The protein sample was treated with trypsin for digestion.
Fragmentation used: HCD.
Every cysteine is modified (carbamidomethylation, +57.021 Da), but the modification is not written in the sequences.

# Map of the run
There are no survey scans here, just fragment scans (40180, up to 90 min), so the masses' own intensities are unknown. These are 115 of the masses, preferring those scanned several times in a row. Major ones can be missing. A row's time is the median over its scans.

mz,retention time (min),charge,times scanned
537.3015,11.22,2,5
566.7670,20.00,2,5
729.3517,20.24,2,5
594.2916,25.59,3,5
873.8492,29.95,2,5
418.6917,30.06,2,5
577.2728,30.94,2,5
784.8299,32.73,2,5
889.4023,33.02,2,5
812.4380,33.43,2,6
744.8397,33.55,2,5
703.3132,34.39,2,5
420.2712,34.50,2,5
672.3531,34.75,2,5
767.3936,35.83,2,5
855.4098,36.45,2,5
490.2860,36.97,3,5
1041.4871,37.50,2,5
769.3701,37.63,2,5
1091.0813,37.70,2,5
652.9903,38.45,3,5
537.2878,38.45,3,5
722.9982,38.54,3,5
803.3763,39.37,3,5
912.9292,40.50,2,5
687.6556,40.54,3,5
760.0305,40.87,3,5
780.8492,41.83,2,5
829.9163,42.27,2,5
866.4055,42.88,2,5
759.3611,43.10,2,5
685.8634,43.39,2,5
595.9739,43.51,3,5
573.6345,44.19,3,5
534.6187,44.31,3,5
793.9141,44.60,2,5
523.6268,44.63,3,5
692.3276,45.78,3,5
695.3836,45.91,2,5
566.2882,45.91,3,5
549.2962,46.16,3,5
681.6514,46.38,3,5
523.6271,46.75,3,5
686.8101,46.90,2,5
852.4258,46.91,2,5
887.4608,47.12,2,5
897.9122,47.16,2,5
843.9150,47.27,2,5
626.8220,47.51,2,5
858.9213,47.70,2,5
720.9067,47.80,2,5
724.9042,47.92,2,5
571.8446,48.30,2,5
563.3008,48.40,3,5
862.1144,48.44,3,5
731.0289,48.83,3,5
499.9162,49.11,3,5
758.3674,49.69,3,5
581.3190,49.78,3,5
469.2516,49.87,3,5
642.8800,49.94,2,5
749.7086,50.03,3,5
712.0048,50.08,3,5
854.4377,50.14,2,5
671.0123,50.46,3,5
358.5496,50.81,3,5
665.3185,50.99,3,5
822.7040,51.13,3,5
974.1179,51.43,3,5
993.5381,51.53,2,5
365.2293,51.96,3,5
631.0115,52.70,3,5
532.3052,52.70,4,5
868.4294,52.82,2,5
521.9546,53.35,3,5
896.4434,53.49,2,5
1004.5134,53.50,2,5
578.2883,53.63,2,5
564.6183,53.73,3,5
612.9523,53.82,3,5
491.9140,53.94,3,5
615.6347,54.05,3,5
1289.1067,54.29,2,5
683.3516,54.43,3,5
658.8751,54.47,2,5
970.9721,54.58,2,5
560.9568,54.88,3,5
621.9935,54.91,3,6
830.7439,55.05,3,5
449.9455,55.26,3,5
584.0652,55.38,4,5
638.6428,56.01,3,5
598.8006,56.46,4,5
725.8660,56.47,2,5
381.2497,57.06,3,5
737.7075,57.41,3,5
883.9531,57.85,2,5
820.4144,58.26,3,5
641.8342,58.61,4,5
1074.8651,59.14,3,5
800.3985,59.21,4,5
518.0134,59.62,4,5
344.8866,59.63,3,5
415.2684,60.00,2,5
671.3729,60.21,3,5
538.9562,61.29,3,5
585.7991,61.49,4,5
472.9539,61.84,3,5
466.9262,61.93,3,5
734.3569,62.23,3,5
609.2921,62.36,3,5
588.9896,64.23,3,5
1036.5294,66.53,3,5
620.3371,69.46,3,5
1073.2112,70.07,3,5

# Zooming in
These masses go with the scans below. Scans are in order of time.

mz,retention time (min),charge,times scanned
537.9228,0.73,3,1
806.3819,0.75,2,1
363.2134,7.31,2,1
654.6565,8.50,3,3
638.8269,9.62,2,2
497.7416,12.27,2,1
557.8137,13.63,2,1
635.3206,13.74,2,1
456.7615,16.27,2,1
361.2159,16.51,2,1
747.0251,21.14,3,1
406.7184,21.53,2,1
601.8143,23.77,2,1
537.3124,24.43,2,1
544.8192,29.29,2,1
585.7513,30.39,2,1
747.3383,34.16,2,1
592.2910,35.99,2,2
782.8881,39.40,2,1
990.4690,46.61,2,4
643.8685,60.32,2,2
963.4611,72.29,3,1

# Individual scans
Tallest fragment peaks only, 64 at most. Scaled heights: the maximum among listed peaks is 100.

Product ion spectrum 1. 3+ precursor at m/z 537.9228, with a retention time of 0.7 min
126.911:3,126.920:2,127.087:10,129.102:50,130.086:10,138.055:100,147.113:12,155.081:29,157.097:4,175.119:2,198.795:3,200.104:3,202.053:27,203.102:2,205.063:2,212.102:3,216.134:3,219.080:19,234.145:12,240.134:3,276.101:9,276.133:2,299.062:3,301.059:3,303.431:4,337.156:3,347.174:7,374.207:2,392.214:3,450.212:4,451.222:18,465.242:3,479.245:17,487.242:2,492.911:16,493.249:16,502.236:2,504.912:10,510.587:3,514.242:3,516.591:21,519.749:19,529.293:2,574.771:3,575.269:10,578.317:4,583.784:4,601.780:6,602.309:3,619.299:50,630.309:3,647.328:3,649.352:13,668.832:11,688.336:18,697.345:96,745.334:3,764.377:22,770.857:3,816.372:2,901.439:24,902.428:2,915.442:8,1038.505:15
Fragment matches: 147.113 -> y1 +K, 234.145 -> y2 +S, 392.214 -> y4 +GT, 479.245 -> y5 +S, 578.317 -> y6 +V, 649.352 -> y7 +A, 764.377 -> y8 +D, 901.439 -> y9 +H, 451.222 -> y9^2, 1038.505 -> y10 +H, 519.749 -> y10^2, 583.784 -> y11^2 +Q, 619.299 -> y12^2 +A, 668.832 -> y13^2 +V, 697.345 -> y14^2 +G, 770.857 -> y15^2 +M[+15.9949], 514.242 -> y15^3, 219.080 -> b2 +AM[+15.9949], 276.101 -> b3 +G, 129.102 -> y1-H2O, 130.086 -> y1-NH3, 216.134 -> y2-H2O, 374.207 -> y4-H2O, 574.771 -> y11-H2O^2, 575.269 -> y11-NH3^2, 688.336 -> y14-H2O^2, 155.081 -> b2-CH4SO, 212.102 -> b3-CH4SO, 647.328 -> b7-CH4SO, 601.780 -> b12-H2O^2, 516.591 -> precursor-CH4SO^3, 157.097 -> int GV, 200.104 -> int AQ, 205.063 -> int M[+15.9949]G
Ranking: {"AM[+15.9949]GVAQHHDAVSGTSK": 0.99}

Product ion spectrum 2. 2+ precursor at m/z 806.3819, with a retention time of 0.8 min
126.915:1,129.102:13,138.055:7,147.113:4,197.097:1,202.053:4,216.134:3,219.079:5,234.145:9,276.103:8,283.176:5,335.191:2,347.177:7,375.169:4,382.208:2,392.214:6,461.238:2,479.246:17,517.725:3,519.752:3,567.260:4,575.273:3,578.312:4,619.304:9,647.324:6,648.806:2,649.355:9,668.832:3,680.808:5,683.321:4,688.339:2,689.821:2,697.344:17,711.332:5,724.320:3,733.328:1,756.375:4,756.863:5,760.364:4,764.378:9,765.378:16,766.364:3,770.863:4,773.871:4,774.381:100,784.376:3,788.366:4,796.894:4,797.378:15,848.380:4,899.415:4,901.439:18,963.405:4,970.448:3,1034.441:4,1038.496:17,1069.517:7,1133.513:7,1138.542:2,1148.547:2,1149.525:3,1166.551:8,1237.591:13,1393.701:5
Same neutral mass as scan 1, at another charge and at about the same time. Shared peaks include that scan's y8, y9, y10, y10^2, y12^2, y13^2, y14^2 and y15^2.
Fragment matches: 147.113 -> y1 +K, 234.145 -> y2 +S, 335.191 -> y3 +T, 392.214 -> y4 +G, 479.246 -> y5 +S, 578.312 -> y6 +V, 649.355 -> y7 +A, 764.378 -> y8 +D, 901.439 -> y9 +H, 1038.496 -> y10 +H, 519.752 -> y10^2, 1166.551 -> y11 +Q, 1237.591 -> y12 +A, 619.304 -> y12^2, 668.832 -> y13^2 +V, 697.344 -> y14^2 +G, 770.863 -> y15^2 +M[+15.9949], 219.079 -> b2 +AM[+15.9949], 276.103 -> b3 +G, 375.169 -> b4 +V, 711.332 -> b7 +AQH, 848.380 -> b8 +H, 963.405 -> b9 +D, 1034.441 -> b10 +A, 517.725 -> b10^2, 1133.513 -> b11 +V, 567.260 -> b11^2, 689.821 -> b14^2 +SGT, 733.328 -> b15^2 +S, 129.102 -> y1-H2O, 216.134 -> y2-H2O, 461.238 -> y5-H2O, 1148.547 -> y11-H2O, 1149.525 -> y11-NH3, 575.273 -> y11-NH3^2, 688.339 -> y14-H2O^2, 382.208 -> b5-CH4SO, 647.324 -> b7-CH4SO, 899.415 -> b9-CH4SO, 970.448 -> b10-CH4SO, 1069.517 -> b11-CH4SO, 680.808 -> b14-H2O^2, 724.320 -> b15-H2O^2, 347.177 -> a4, 774.381 -> precursor-CH4SO^2, 797.378 -> precursor-H2O^2
Ranking: {"AM[+15.9949]GVAQHHDAVSGTSK": 0.99}

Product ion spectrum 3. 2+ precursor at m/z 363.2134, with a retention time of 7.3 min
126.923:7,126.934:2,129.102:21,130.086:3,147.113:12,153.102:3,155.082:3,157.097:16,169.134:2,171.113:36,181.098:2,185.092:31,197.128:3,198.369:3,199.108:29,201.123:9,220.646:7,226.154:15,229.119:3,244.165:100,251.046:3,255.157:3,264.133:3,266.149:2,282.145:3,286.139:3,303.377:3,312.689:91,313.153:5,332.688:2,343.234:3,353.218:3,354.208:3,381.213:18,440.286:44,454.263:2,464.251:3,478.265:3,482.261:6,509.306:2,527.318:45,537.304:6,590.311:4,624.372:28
Fragment matches: 147.113 -> y1 +K, 244.165 -> y2 +P, 343.234 -> y3 +V, 440.286 -> y4 +P, 220.646 -> y4^2, 527.318 -> y5 +S, 624.372 -> y6 +P, 312.689 -> y6^2, 199.108 -> b2 +TP, 286.139 -> b3 +S, 482.261 -> b5 +PV, 129.102 -> y1-H2O, 130.086 -> y1-NH3, 226.154 -> y2-H2O, 509.306 -> y5-H2O, 255.157 -> y5-H2O^2, 181.098 -> b2-H2O, 464.251 -> b5-H2O, 171.113 -> a2, 454.263 -> a5, 354.208 -> precursor-H2O^2, 157.097 -> int PS-CO, 169.134 -> int PV-CO, 185.092 -> int PS, 197.128 -> int PV, 264.133 -> int PSP-H2O, 282.145 -> int PSP, 381.213 -> int PSPV, 478.265 -> int PSPVP
Ranking: {"TPSPVPK": 0.95}

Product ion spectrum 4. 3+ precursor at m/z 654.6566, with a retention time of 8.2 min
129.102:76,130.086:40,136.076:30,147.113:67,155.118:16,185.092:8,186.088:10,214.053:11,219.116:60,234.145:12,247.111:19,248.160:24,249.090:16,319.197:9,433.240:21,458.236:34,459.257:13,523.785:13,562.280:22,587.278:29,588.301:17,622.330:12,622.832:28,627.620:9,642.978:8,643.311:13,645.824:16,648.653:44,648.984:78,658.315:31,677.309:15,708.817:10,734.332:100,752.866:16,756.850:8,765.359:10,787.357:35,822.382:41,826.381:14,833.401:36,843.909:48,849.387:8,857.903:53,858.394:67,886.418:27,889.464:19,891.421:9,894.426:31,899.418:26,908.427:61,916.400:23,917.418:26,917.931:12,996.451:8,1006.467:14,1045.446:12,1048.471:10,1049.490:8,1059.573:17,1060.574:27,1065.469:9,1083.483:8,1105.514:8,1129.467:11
Fragment matches: none made
Ranking: no confident match

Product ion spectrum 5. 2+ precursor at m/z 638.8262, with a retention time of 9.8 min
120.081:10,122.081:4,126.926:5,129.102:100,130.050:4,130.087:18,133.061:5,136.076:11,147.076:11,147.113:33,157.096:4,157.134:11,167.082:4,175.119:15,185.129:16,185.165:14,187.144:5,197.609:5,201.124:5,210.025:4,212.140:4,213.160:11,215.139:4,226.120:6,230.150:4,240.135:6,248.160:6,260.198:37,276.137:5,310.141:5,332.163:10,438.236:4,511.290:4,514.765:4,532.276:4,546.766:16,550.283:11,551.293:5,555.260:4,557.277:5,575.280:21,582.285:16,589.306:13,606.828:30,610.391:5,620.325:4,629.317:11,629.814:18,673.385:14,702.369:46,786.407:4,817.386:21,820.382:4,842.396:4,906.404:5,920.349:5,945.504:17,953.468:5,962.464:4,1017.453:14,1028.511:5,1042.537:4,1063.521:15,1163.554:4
Fragment matches: 147.113 -> y1 +K, 260.198 -> y2 +L, 702.369 -> y6, 817.386 -> y7 +D, 945.504 -> y8 +K, 546.766 -> y9^2 +M[+15.9949], 1163.554 -> y10 +A, 582.285 -> y10^2, 185.129 -> b2 +IA, 332.163 -> b3 +M[+15.9949], 575.280 -> b5 +KD, 1017.453 -> b9, 129.102 -> y1-H2O, 130.087 -> y1-NH3, 514.765 -> y9-CH4SO^2, 550.283 -> y10-CH4SO^2, 511.290 -> b5-CH4SO, 557.277 -> b5-H2O, 157.134 -> a2, 606.828 -> precursor-CH4SO^2, 629.814 -> precursor-H2O^2, 276.137 -> int M[+15.9949]K
Ranking: {"IAM[+15.9949]KDPETDLK": 0.99}

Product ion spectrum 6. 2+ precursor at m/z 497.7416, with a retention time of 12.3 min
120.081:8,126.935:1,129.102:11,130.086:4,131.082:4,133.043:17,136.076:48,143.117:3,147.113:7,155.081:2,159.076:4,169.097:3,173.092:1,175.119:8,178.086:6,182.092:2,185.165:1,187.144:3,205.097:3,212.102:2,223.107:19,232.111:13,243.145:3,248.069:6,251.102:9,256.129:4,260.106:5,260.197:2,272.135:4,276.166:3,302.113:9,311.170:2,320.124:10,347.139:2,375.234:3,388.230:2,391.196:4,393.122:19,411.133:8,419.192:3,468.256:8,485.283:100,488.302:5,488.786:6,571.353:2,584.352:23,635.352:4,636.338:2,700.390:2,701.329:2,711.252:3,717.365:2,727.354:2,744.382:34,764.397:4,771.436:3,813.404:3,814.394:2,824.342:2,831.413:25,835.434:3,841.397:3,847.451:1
Fragment matches: 175.119 -> y1 +R, 388.230 -> y3 +VN, 485.283 -> y4 +P, 243.145 -> y4^2, 584.352 -> y5 +V, 744.382 -> y6 +C, 831.413 -> y7 +S, 251.102 -> b2 +YS, 411.133 -> b3 +C, 272.135 -> y2-NH3, 468.256 -> y4-NH3, 727.354 -> y6-NH3, 813.404 -> y7-H2O, 814.394 -> y7-NH3, 393.122 -> b3-H2O, 223.107 -> a2, 232.111 -> int CV-CO, 248.069 -> int SC, 260.106 -> int CV, 311.170 -> int PVN, 347.139 -> int SCV, 133.043 -> immonium C(cam), 136.076 -> immonium Y
Ranking: {"YSCVPVNR": 0.99}

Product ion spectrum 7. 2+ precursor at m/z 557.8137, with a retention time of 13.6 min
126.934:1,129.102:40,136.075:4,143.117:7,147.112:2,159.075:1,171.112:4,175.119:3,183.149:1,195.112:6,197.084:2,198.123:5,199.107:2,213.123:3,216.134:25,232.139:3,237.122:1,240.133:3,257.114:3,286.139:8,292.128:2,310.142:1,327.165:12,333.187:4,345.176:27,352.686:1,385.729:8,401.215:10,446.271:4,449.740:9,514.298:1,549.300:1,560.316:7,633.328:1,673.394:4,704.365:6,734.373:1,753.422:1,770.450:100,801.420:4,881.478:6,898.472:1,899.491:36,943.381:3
Fragment matches: 175.119 -> y1 +R, 232.139 -> y2 +G, 333.187 -> y3 +T, 446.271 -> y4 +L, 560.316 -> y5 +N, 673.394 -> y6 +L, 770.450 -> y7 +P, 385.729 -> y7^2, 899.491 -> y8 +E, 514.298 -> y9^2 +K, 216.134 -> b2 +SK, 345.176 -> b3 +E, 753.422 -> y7-NH3, 881.478 -> y8-H2O, 198.123 -> b2-H2O, 199.107 -> b2-NH3, 327.165 -> b3-H2O, 549.300 -> precursor-NH3^2, 159.075 -> int TG
Ranking: {"SKEPLNLTGR": 0.99}

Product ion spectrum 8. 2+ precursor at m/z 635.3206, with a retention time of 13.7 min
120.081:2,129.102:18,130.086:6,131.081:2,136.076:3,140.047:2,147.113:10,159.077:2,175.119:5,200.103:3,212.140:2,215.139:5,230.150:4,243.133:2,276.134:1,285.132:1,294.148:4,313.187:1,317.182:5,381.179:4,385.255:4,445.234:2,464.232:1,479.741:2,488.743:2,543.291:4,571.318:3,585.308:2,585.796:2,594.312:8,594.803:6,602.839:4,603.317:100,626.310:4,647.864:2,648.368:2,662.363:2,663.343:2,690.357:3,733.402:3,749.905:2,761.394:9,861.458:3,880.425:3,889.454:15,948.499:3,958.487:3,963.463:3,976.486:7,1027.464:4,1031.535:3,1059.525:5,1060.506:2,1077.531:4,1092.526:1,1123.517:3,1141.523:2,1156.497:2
Fragment matches: 147.113 -> y1 +K, 294.148 -> y2 +M[+15.9949], 381.179 -> y3 +S, 159.077 -> b2 +SA, 543.291 -> b5 +LRD, 690.357 -> b6 +F, 761.394 -> b7 +A, 889.454 -> b8 +Q, 445.234 -> b8^2, 976.486 -> b9 +S, 488.743 -> b9^2, 1123.517 -> b10 +M[+15.9949], 129.102 -> y1-H2O, 130.086 -> y1-NH3, 230.150 -> y2-CH4SO, 317.182 -> y3-CH4SO, 663.343 -> y6-CH4SO, 479.741 -> b9-H2O^2, 1059.525 -> b10-CH4SO, 131.081 -> a2, 662.363 -> a6, 733.402 -> a7, 861.458 -> a8, 603.317 -> precursor-CH4SO^2, 626.310 -> precursor-H2O^2, 120.081 -> immonium F
Ranking: {"SALRDFAQSM[+15.9949]K": 0.90}

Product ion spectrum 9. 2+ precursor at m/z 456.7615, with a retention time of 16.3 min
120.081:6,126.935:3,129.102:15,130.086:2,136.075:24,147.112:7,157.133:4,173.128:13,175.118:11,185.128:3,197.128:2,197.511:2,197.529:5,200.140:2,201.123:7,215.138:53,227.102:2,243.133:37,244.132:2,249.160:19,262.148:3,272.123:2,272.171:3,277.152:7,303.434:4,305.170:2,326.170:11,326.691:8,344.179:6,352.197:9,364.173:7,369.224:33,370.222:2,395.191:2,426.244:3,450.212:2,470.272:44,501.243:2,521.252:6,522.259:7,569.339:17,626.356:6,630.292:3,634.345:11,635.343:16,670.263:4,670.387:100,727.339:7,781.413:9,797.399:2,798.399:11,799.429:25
Fragment matches: 175.118 -> y1 +R, 272.171 -> y2 +P, 369.224 -> y3 +P, 470.272 -> y4 +T, 569.339 -> y5 +V, 670.387 -> y6 +T, 799.429 -> y7 +E, 243.133 -> b2 +IE, 344.179 -> b3 +T, 352.197 -> y3-NH3, 326.691 -> y6-H2O^2, 781.413 -> y7-H2O, 326.170 -> b3-H2O, 215.138 -> a2, 173.128 -> int TV-CO, 201.123 -> int TV
Ranking: {"IETVTPPR": 0.99}

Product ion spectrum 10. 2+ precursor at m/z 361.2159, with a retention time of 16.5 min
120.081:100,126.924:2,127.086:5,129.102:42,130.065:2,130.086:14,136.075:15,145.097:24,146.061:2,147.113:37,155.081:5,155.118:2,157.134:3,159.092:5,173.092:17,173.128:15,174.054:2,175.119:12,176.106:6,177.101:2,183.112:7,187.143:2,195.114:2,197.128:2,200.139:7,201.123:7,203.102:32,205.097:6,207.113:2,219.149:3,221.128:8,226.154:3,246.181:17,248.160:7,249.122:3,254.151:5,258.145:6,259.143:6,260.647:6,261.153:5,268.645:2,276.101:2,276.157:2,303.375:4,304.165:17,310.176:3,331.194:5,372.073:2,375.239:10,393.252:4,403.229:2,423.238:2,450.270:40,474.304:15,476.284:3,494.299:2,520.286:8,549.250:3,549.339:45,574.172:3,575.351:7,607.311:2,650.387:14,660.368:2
Fragment matches: 147.113 -> y1 +K, 246.181 -> y2 +V, 393.252 -> y3 +F, 450.270 -> y4 +G, 549.339 -> y5 +V, 650.387 -> y6 +T, 173.092 -> b2 +AT, 129.102 -> y1-H2O, 130.086 -> y1-NH3, 375.239 -> y3-H2O, 155.081 -> b2-H2O, 254.151 -> b3-H2O, 145.097 -> a2, 173.128 -> int TV-CO, 177.101 -> int GF-CO, 183.112 -> int TV-H2O, 201.123 -> int TV, 205.097 -> int GF, 258.145 -> int TVG, 304.165 -> int VGF, 120.081 -> immonium F
Ranking: {"ATVGFVK": 0.99}

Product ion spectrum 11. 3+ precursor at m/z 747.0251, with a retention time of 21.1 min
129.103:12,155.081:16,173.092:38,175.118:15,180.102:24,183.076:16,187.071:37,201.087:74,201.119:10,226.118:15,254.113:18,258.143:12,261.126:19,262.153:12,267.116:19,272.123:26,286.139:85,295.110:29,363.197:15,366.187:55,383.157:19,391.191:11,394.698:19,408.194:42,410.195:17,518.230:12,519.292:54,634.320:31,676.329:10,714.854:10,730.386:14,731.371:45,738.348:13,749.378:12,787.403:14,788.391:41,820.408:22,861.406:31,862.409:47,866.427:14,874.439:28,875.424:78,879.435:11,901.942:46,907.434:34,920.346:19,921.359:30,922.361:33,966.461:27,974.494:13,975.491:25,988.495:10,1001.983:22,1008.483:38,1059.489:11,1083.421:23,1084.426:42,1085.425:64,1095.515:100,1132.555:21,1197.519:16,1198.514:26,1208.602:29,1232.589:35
Fragment matches: none made
Ranking: not identified

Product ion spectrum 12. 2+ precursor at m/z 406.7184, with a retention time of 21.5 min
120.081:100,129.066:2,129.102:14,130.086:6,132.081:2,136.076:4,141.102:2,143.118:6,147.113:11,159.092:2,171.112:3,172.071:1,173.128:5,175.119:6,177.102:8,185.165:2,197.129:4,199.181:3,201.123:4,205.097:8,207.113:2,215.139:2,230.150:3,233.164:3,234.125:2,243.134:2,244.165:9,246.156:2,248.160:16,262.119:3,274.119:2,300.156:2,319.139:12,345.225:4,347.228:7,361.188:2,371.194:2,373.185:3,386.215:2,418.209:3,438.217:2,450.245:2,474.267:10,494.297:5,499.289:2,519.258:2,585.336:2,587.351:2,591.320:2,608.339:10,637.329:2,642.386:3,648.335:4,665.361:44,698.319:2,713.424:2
Fragment matches: 147.113 -> y1 +K, 248.160 -> y2 +T, 347.228 -> y3 +V, 494.297 -> y4 +F, 608.339 -> y5 +N, 665.361 -> y6 +G, 205.097 -> b2 +FG, 319.139 -> b3 +N, 129.102 -> y1-H2O, 130.086 -> y1-NH3, 230.150 -> y2-H2O, 648.335 -> y6-NH3, 177.102 -> a2, 172.071 -> int GN, 173.128 -> int VT-CO, 201.123 -> int VT, 234.125 -> int NF-CO, 262.119 -> int NF, 361.188 -> int NFV, 418.209 -> int GNFV, 120.081 -> immonium F
Ranking: {"FGNFVTK": 0.99}

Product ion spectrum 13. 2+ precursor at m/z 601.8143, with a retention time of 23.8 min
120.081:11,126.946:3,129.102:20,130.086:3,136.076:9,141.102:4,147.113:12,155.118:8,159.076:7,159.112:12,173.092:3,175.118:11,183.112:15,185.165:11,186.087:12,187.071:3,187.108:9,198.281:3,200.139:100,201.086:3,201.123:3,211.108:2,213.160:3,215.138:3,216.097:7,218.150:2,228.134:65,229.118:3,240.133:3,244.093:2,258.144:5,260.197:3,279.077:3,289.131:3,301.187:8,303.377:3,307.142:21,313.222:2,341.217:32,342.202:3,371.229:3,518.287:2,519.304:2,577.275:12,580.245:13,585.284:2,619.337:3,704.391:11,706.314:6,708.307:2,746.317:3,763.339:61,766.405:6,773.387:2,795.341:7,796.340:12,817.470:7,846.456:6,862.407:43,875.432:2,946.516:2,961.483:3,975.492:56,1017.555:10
Fragment matches: 147.113 -> y1 +K, 307.142 -> y2 +C, 577.275 -> y5 +GNV, 706.314 -> y6 +E, 763.339 -> y7 +G, 862.407 -> y8 +V, 975.492 -> y9 +L, 228.134 -> b2 +NI, 341.217 -> b3 +L, 129.102 -> y1-H2O, 130.086 -> y1-NH3, 289.131 -> y2-H2O, 746.317 -> y7-NH3, 211.108 -> b2-NH3, 200.139 -> a2, 313.222 -> a3, 159.076 -> int GE-CO, 185.165 -> int LV-CO, 187.071 -> int GE, 213.160 -> int LV, 244.093 -> int GEG
Ranking: {"NILVGEGNVCK": 0.99}

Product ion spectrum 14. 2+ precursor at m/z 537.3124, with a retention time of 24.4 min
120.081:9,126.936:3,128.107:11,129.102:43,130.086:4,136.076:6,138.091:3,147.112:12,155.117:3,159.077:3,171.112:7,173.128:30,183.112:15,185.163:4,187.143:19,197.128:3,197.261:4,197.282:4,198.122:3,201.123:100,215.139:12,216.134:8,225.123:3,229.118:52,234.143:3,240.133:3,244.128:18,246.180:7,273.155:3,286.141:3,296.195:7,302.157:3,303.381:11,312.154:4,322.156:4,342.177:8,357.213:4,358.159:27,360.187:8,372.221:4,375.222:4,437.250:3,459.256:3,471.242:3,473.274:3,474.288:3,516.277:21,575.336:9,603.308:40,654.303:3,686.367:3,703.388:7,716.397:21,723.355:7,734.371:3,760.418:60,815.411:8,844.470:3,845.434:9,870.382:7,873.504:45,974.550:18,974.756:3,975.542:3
Fragment matches: 147.112 -> y1 +K, 246.180 -> y2 +V, 375.222 -> y3 +E, 474.288 -> y4 +V, 575.336 -> y5 +T, 703.388 -> y6 +Q, 760.418 -> y7 +G, 873.504 -> y8 +L, 437.250 -> y8^2, 974.550 -> y9 +T, 201.123 -> b2 +VT, 129.102 -> y1-H2O, 130.086 -> y1-NH3, 357.213 -> y3-H2O, 686.367 -> y6-NH3, 183.112 -> b2-H2O, 296.195 -> b3-H2O, 173.128 -> a2, 171.112 -> int LG, 187.143 -> int TL-CO, 197.128 -> int TL-H2O, 215.139 -> int TL, 229.118 -> int VE
Ranking: {"VTLGQTVEVK": 0.99}

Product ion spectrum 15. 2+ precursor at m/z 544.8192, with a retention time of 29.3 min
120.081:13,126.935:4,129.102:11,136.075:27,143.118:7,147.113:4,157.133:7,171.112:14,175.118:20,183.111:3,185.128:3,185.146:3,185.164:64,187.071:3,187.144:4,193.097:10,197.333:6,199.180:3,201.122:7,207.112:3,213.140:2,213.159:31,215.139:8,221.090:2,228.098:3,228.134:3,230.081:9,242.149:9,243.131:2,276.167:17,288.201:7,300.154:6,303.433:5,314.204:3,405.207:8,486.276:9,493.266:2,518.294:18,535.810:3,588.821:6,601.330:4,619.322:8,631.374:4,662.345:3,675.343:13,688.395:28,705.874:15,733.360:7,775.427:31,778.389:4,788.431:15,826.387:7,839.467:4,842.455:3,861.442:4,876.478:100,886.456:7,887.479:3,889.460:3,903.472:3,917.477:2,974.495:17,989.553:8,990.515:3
Fragment matches: 175.118 -> y1 +R, 276.167 -> y2 +T, 405.207 -> y3 +E, 518.294 -> y4 +I, 631.374 -> y5 +I, 688.395 -> y6 +G, 775.427 -> y7 +S, 876.478 -> y8 +T, 989.553 -> y9 +L, 213.159 -> b2 +VL, 314.204 -> b3 +T, 486.276 -> y9-H2O^2, 185.164 -> a2, 535.810 -> precursor-H2O^2, 143.118 -> int GI-CO, 171.112 -> int GI, 187.144 -> int LT-CO, 215.139 -> int LT, 243.131 -> int IE
Ranking: {"VLTSGIIETR": 0.99}

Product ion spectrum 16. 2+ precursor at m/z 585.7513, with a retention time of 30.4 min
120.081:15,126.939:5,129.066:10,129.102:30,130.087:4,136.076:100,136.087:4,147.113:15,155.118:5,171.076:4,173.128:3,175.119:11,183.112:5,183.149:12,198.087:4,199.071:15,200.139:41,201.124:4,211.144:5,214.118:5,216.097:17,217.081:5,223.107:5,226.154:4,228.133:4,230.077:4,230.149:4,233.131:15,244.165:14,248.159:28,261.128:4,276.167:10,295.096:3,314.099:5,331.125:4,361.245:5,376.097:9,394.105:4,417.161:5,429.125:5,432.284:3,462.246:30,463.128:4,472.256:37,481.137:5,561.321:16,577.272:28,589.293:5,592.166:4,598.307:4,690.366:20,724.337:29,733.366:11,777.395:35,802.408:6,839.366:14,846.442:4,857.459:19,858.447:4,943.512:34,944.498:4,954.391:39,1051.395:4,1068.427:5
Fragment matches: 175.119 -> y1 +R, 276.167 -> y2 +T, 462.246 -> y3 +W, 577.272 -> y4 +D, 724.337 -> y5 +F, 839.366 -> y6 +D, 954.391 -> y7 +D, 1068.427 -> y8 +N, 216.097 -> b2 +TN, 331.125 -> b3 +D, 198.087 -> b2-H2O, 199.071 -> b2-NH3, 314.099 -> b3-NH3, 429.125 -> b4-NH3, 120.081 -> immonium F
Ranking: {"TNDDFDWTR picked at isotope +1": 0.99}

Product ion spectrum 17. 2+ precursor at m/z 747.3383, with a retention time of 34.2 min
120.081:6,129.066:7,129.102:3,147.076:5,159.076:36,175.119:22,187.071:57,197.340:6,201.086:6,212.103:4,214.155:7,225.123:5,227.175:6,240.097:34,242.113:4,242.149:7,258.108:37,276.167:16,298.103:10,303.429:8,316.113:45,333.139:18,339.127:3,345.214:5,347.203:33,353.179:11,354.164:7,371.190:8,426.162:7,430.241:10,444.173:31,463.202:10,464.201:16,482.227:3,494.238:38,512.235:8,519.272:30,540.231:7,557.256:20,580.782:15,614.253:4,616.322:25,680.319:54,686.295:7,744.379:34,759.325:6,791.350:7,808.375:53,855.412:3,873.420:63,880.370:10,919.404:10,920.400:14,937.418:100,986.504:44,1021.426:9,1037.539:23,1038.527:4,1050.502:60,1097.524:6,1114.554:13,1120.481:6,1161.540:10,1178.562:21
Fragment matches: 175.119 -> y1 +R, 276.167 -> y2 +T, 347.203 -> y3 +A, 494.238 -> y4 +M[+15.9949], 680.319 -> y5 +W, 808.375 -> y6 +Q, 937.418 -> y7 +E, 1050.502 -> y8 +L, 1178.562 -> y9 +Q, 187.071 -> b2 +DA, 316.113 -> b3 +E, 444.173 -> b4 +Q, 557.256 -> b5 +L, 686.295 -> b6 +E, 430.241 -> y4-CH4SO, 616.322 -> y5-CH4SO, 744.379 -> y6-CH4SO, 791.350 -> y6-NH3, 873.420 -> y7-CH4SO, 919.404 -> y7-H2O, 920.400 -> y7-NH3, 986.504 -> y8-CH4SO, 1161.540 -> y9-NH3, 580.782 -> y9-H2O^2, 298.103 -> b3-H2O, 426.162 -> b4-H2O, 540.231 -> b5-NH3, 159.076 -> a2, 201.086 -> int AE, 214.155 -> int QL-CO, 240.097 -> int EQ-H2O, 242.149 -> int QL, 258.108 -> int EQ, 353.179 -> int EQL-H2O, 371.190 -> int EQL
Ranking: {"DAEQLEQWM[+15.9949]ATR": 0.99}

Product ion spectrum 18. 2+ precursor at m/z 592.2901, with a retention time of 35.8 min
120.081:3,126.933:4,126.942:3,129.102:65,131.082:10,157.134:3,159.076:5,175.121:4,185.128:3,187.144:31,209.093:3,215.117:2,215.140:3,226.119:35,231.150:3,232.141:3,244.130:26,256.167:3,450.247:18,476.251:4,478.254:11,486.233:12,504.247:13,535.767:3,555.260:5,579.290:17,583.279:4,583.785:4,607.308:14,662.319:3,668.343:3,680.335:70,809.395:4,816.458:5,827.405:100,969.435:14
Fragment matches: 175.121 -> y1 +R, 232.141 -> y2 +G, 450.247 -> y4 +FA, 579.290 -> y5 +E, 680.335 -> y6 +T, 827.405 -> y7 +F, 478.254 -> y8^2 +K, 535.767 -> y9^2 +D, 504.247 -> b4, 215.117 -> y2-NH3, 809.395 -> y7-H2O, 486.233 -> b4-H2O, 476.251 -> a4, 244.130 -> int DK, 120.081 -> immonium F
Ranking: {"[+42.0106]-ADKFTEFAGR": 0.99}

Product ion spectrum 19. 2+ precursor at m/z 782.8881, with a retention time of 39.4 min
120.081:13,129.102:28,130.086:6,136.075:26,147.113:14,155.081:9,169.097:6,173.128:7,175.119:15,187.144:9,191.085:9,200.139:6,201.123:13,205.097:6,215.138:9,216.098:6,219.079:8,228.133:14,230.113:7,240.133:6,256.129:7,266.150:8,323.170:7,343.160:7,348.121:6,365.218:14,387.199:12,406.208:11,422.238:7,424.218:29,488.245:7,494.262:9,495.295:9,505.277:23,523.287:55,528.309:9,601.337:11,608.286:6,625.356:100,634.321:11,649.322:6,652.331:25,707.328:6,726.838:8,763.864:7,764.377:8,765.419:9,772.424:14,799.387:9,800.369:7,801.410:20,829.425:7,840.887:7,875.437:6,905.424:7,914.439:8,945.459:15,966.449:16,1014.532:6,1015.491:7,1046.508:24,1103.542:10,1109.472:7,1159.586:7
Fragment matches: none made
Ranking: unknown

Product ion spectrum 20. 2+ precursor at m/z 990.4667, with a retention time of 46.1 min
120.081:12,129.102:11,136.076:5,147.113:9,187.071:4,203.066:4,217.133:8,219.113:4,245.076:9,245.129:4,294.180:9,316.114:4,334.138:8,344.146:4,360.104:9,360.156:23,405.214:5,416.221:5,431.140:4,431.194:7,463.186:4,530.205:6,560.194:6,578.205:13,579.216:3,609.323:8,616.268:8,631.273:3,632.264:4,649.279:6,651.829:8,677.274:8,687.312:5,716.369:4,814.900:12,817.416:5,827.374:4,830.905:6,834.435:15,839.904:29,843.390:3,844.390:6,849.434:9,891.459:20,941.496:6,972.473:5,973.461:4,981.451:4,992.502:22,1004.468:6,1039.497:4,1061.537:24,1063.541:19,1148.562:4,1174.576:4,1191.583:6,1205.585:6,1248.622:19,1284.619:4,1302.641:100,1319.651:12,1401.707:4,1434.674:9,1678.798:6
Fragment matches: 147.113 -> y1 +K, 294.180 -> y2 +F, 609.323 -> y5 +SVE, 834.435 -> y8 +PGA, 891.459 -> y9 +G, 992.502 -> y10 +T, 1063.541 -> y11 +A, 1191.583 -> y12 +Q, 1248.622 -> y13 +G, 1319.651 -> y14 +A, 1434.674 -> y15 +D, 1678.798 -> y17 +PF, 839.904 -> y17^2, 203.066 -> b2 +SD, 129.102 -> y1-H2O, 405.214 -> y3-H2O, 817.416 -> y8-NH3, 1174.576 -> y12-NH3, 1302.641 -> y14-NH3, 830.905 -> y17-H2O^2, 981.451 -> precursor-H2O^2, 187.071 -> int DA, 217.133 -> int PF-CO, 245.129 -> int PF, 334.138 -> int FDA, 360.156 -> int PFD, 431.194 -> int PFDA, 616.268 -> int PFDAGQ, 120.081 -> immonium F
Ranking: {"SDVPFDAGQATGPGASVEFK": 0.99}

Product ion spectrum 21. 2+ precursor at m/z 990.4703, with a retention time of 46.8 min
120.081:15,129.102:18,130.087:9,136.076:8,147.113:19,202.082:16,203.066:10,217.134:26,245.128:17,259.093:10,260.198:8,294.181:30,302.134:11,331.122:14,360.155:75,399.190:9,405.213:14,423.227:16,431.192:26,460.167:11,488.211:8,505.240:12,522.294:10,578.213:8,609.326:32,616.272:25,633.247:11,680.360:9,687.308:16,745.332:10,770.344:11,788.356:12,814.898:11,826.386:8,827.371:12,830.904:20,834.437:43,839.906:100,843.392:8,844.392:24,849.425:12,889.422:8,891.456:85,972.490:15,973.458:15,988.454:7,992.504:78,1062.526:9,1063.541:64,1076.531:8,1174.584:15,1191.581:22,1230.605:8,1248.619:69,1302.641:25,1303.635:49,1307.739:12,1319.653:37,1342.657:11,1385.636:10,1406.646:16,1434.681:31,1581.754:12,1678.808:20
The same precursor as scan 20. Recurring here: scan 20's y9, y10, y11, y13, y14, y15, y17 and y17^2.
Fragment matches: 147.113 -> y1 +K, 294.181 -> y2 +F, 423.227 -> y3 +E, 522.294 -> y4 +V, 609.326 -> y5 +S, 680.360 -> y6 +A, 834.437 -> y8 +PG, 891.456 -> y9 +G, 992.504 -> y10 +T, 1063.541 -> y11 +A, 1248.619 -> y13 +GQ, 1319.653 -> y14 +A, 1434.681 -> y15 +D, 1581.754 -> y16 +F, 1678.808 -> y17 +P, 839.906 -> y17^2, 203.066 -> b2 +SD, 302.134 -> b3 +V, 399.190 -> b4 +P, 129.102 -> y1-H2O, 130.087 -> y1-NH3, 405.213 -> y3-H2O, 1174.584 -> y12-NH3, 1230.605 -> y13-H2O, 1302.641 -> y14-NH3, 830.904 -> y17-H2O^2, 217.134 -> int PF-CO, 245.128 -> int PF, 360.155 -> int PFD, 431.192 -> int PFDA, 488.211 -> int PFDAG, 616.272 -> int PFDAGQ, 120.081 -> immonium F
Ranking: {"SDVPFDAGQATGPGASVEFK": 0.99}

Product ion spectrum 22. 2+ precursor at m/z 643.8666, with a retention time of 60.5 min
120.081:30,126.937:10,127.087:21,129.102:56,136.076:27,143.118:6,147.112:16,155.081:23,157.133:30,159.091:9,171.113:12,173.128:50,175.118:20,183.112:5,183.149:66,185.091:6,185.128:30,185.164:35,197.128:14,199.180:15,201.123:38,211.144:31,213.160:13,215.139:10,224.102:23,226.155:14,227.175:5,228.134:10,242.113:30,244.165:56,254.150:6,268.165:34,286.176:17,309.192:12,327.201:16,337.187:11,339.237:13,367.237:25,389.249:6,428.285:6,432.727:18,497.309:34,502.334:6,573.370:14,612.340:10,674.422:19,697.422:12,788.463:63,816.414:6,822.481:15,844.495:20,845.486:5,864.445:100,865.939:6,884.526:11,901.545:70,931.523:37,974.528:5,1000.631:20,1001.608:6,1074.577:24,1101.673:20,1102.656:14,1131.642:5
Fragment matches: 147.112 -> y1 +K, 244.165 -> y2 +P, 497.309 -> y5 +PGV, 697.422 -> y7 +SL, 844.495 -> y8 +F, 931.523 -> y9 +S, 1131.642 -> y11 +SL, 155.081 -> b2 +GP, 242.113 -> b3 +S, 129.102 -> y1-H2O, 226.155 -> y2-H2O, 224.102 -> b3-H2O, 337.187 -> b4-H2O, 127.087 -> a2, 254.150 -> int PGV, 268.165 -> int LPG, 120.081 -> immonium F
Ranking: {"GPSLSFSLPGVPK picked at isotope +1": 0.99}

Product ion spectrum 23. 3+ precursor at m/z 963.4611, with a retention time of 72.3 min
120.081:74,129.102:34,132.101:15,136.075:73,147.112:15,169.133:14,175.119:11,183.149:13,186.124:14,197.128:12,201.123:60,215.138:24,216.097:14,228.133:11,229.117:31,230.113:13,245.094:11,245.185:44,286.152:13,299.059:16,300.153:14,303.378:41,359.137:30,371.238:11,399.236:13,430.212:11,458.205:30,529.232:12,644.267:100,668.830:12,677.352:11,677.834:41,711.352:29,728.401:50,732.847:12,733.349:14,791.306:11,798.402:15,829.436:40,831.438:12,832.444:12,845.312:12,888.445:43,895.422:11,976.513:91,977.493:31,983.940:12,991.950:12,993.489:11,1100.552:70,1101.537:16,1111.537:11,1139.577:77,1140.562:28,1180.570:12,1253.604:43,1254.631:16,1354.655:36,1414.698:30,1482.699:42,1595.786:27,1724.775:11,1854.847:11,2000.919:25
Fragment matches: 132.101 -> y1 +I, 245.185 -> y2 +L, 888.445 -> y8, 215.138 -> b2 +TL, 371.238 -> b3 +R, 186.124 -> b3^2, 728.401 -> b6 +DIE, 829.436 -> b7 +T, 976.513 -> b8 +F, 1139.577 -> b9 +Y, 1253.604 -> b10 +N, 1354.655 -> b11 +T, 677.834 -> b11^2, 1482.699 -> b12 +Q, 1595.786 -> b13 +I, 798.402 -> b13^2, 2000.919 -> b16 +EEM[+15.9949], 197.128 -> b2-H2O, 668.830 -> b11-H2O^2, 732.847 -> b12-H2O^2, 733.349 -> b12-NH3^2, 991.950 -> b16-H2O^2, 201.123 -> int DI-CO, 216.097 -> int NT, 229.117 -> int DI, 230.113 -> int TQ, 245.094 -> int M[+15.9949]P, 300.153 -> int ADL, 359.137 -> int PM[+15.9949]N, 458.205 -> int PM[+15.9949]NV, 644.267 -> int PM[+15.9949]NVAD, 120.081 -> immonium F, 136.075 -> immonium Y
Ranking: {"TLRDIETFYNTQIEEM[+15.9949]PM[+15.9949]NVADLI": 0.99}

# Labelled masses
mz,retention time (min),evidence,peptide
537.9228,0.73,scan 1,AM[+15.9949]GVAQHHDAVSGTSK
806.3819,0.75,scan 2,AM[+15.9949]GVAQHHDAVSGTSK
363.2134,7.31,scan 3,TPSPVPK
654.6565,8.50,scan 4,unassigned
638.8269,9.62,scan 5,IAM[+15.9949]KDPETDLK
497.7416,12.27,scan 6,YSCVPVNR
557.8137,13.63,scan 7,SKEPLNLTGR
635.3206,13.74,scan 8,SALRDFAQSM[+15.9949]K
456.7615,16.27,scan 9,IETVTPPR
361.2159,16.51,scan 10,ATVGFVK
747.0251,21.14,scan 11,unassigned
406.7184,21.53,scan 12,FGNFVTK
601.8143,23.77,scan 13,NILVGEGNVCK
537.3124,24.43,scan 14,VTLGQTVEVK
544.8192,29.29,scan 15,VLTSGIIETR
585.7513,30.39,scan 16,TNDDFDWTR picked at isotope +1
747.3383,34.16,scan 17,DAEQLEQWM[+15.9949]ATR
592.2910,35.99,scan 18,[+42.0106]-ADKFTEFAGR
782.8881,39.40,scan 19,unassigned
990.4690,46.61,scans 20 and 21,SDVPFDAGQATGPGASVEFK
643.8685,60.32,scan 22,GPSLSFSLPGVPK picked at isotope +1
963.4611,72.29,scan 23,TLRDIETFYNTQIEEM[+15.9949]PM[+15.9949]NVADLI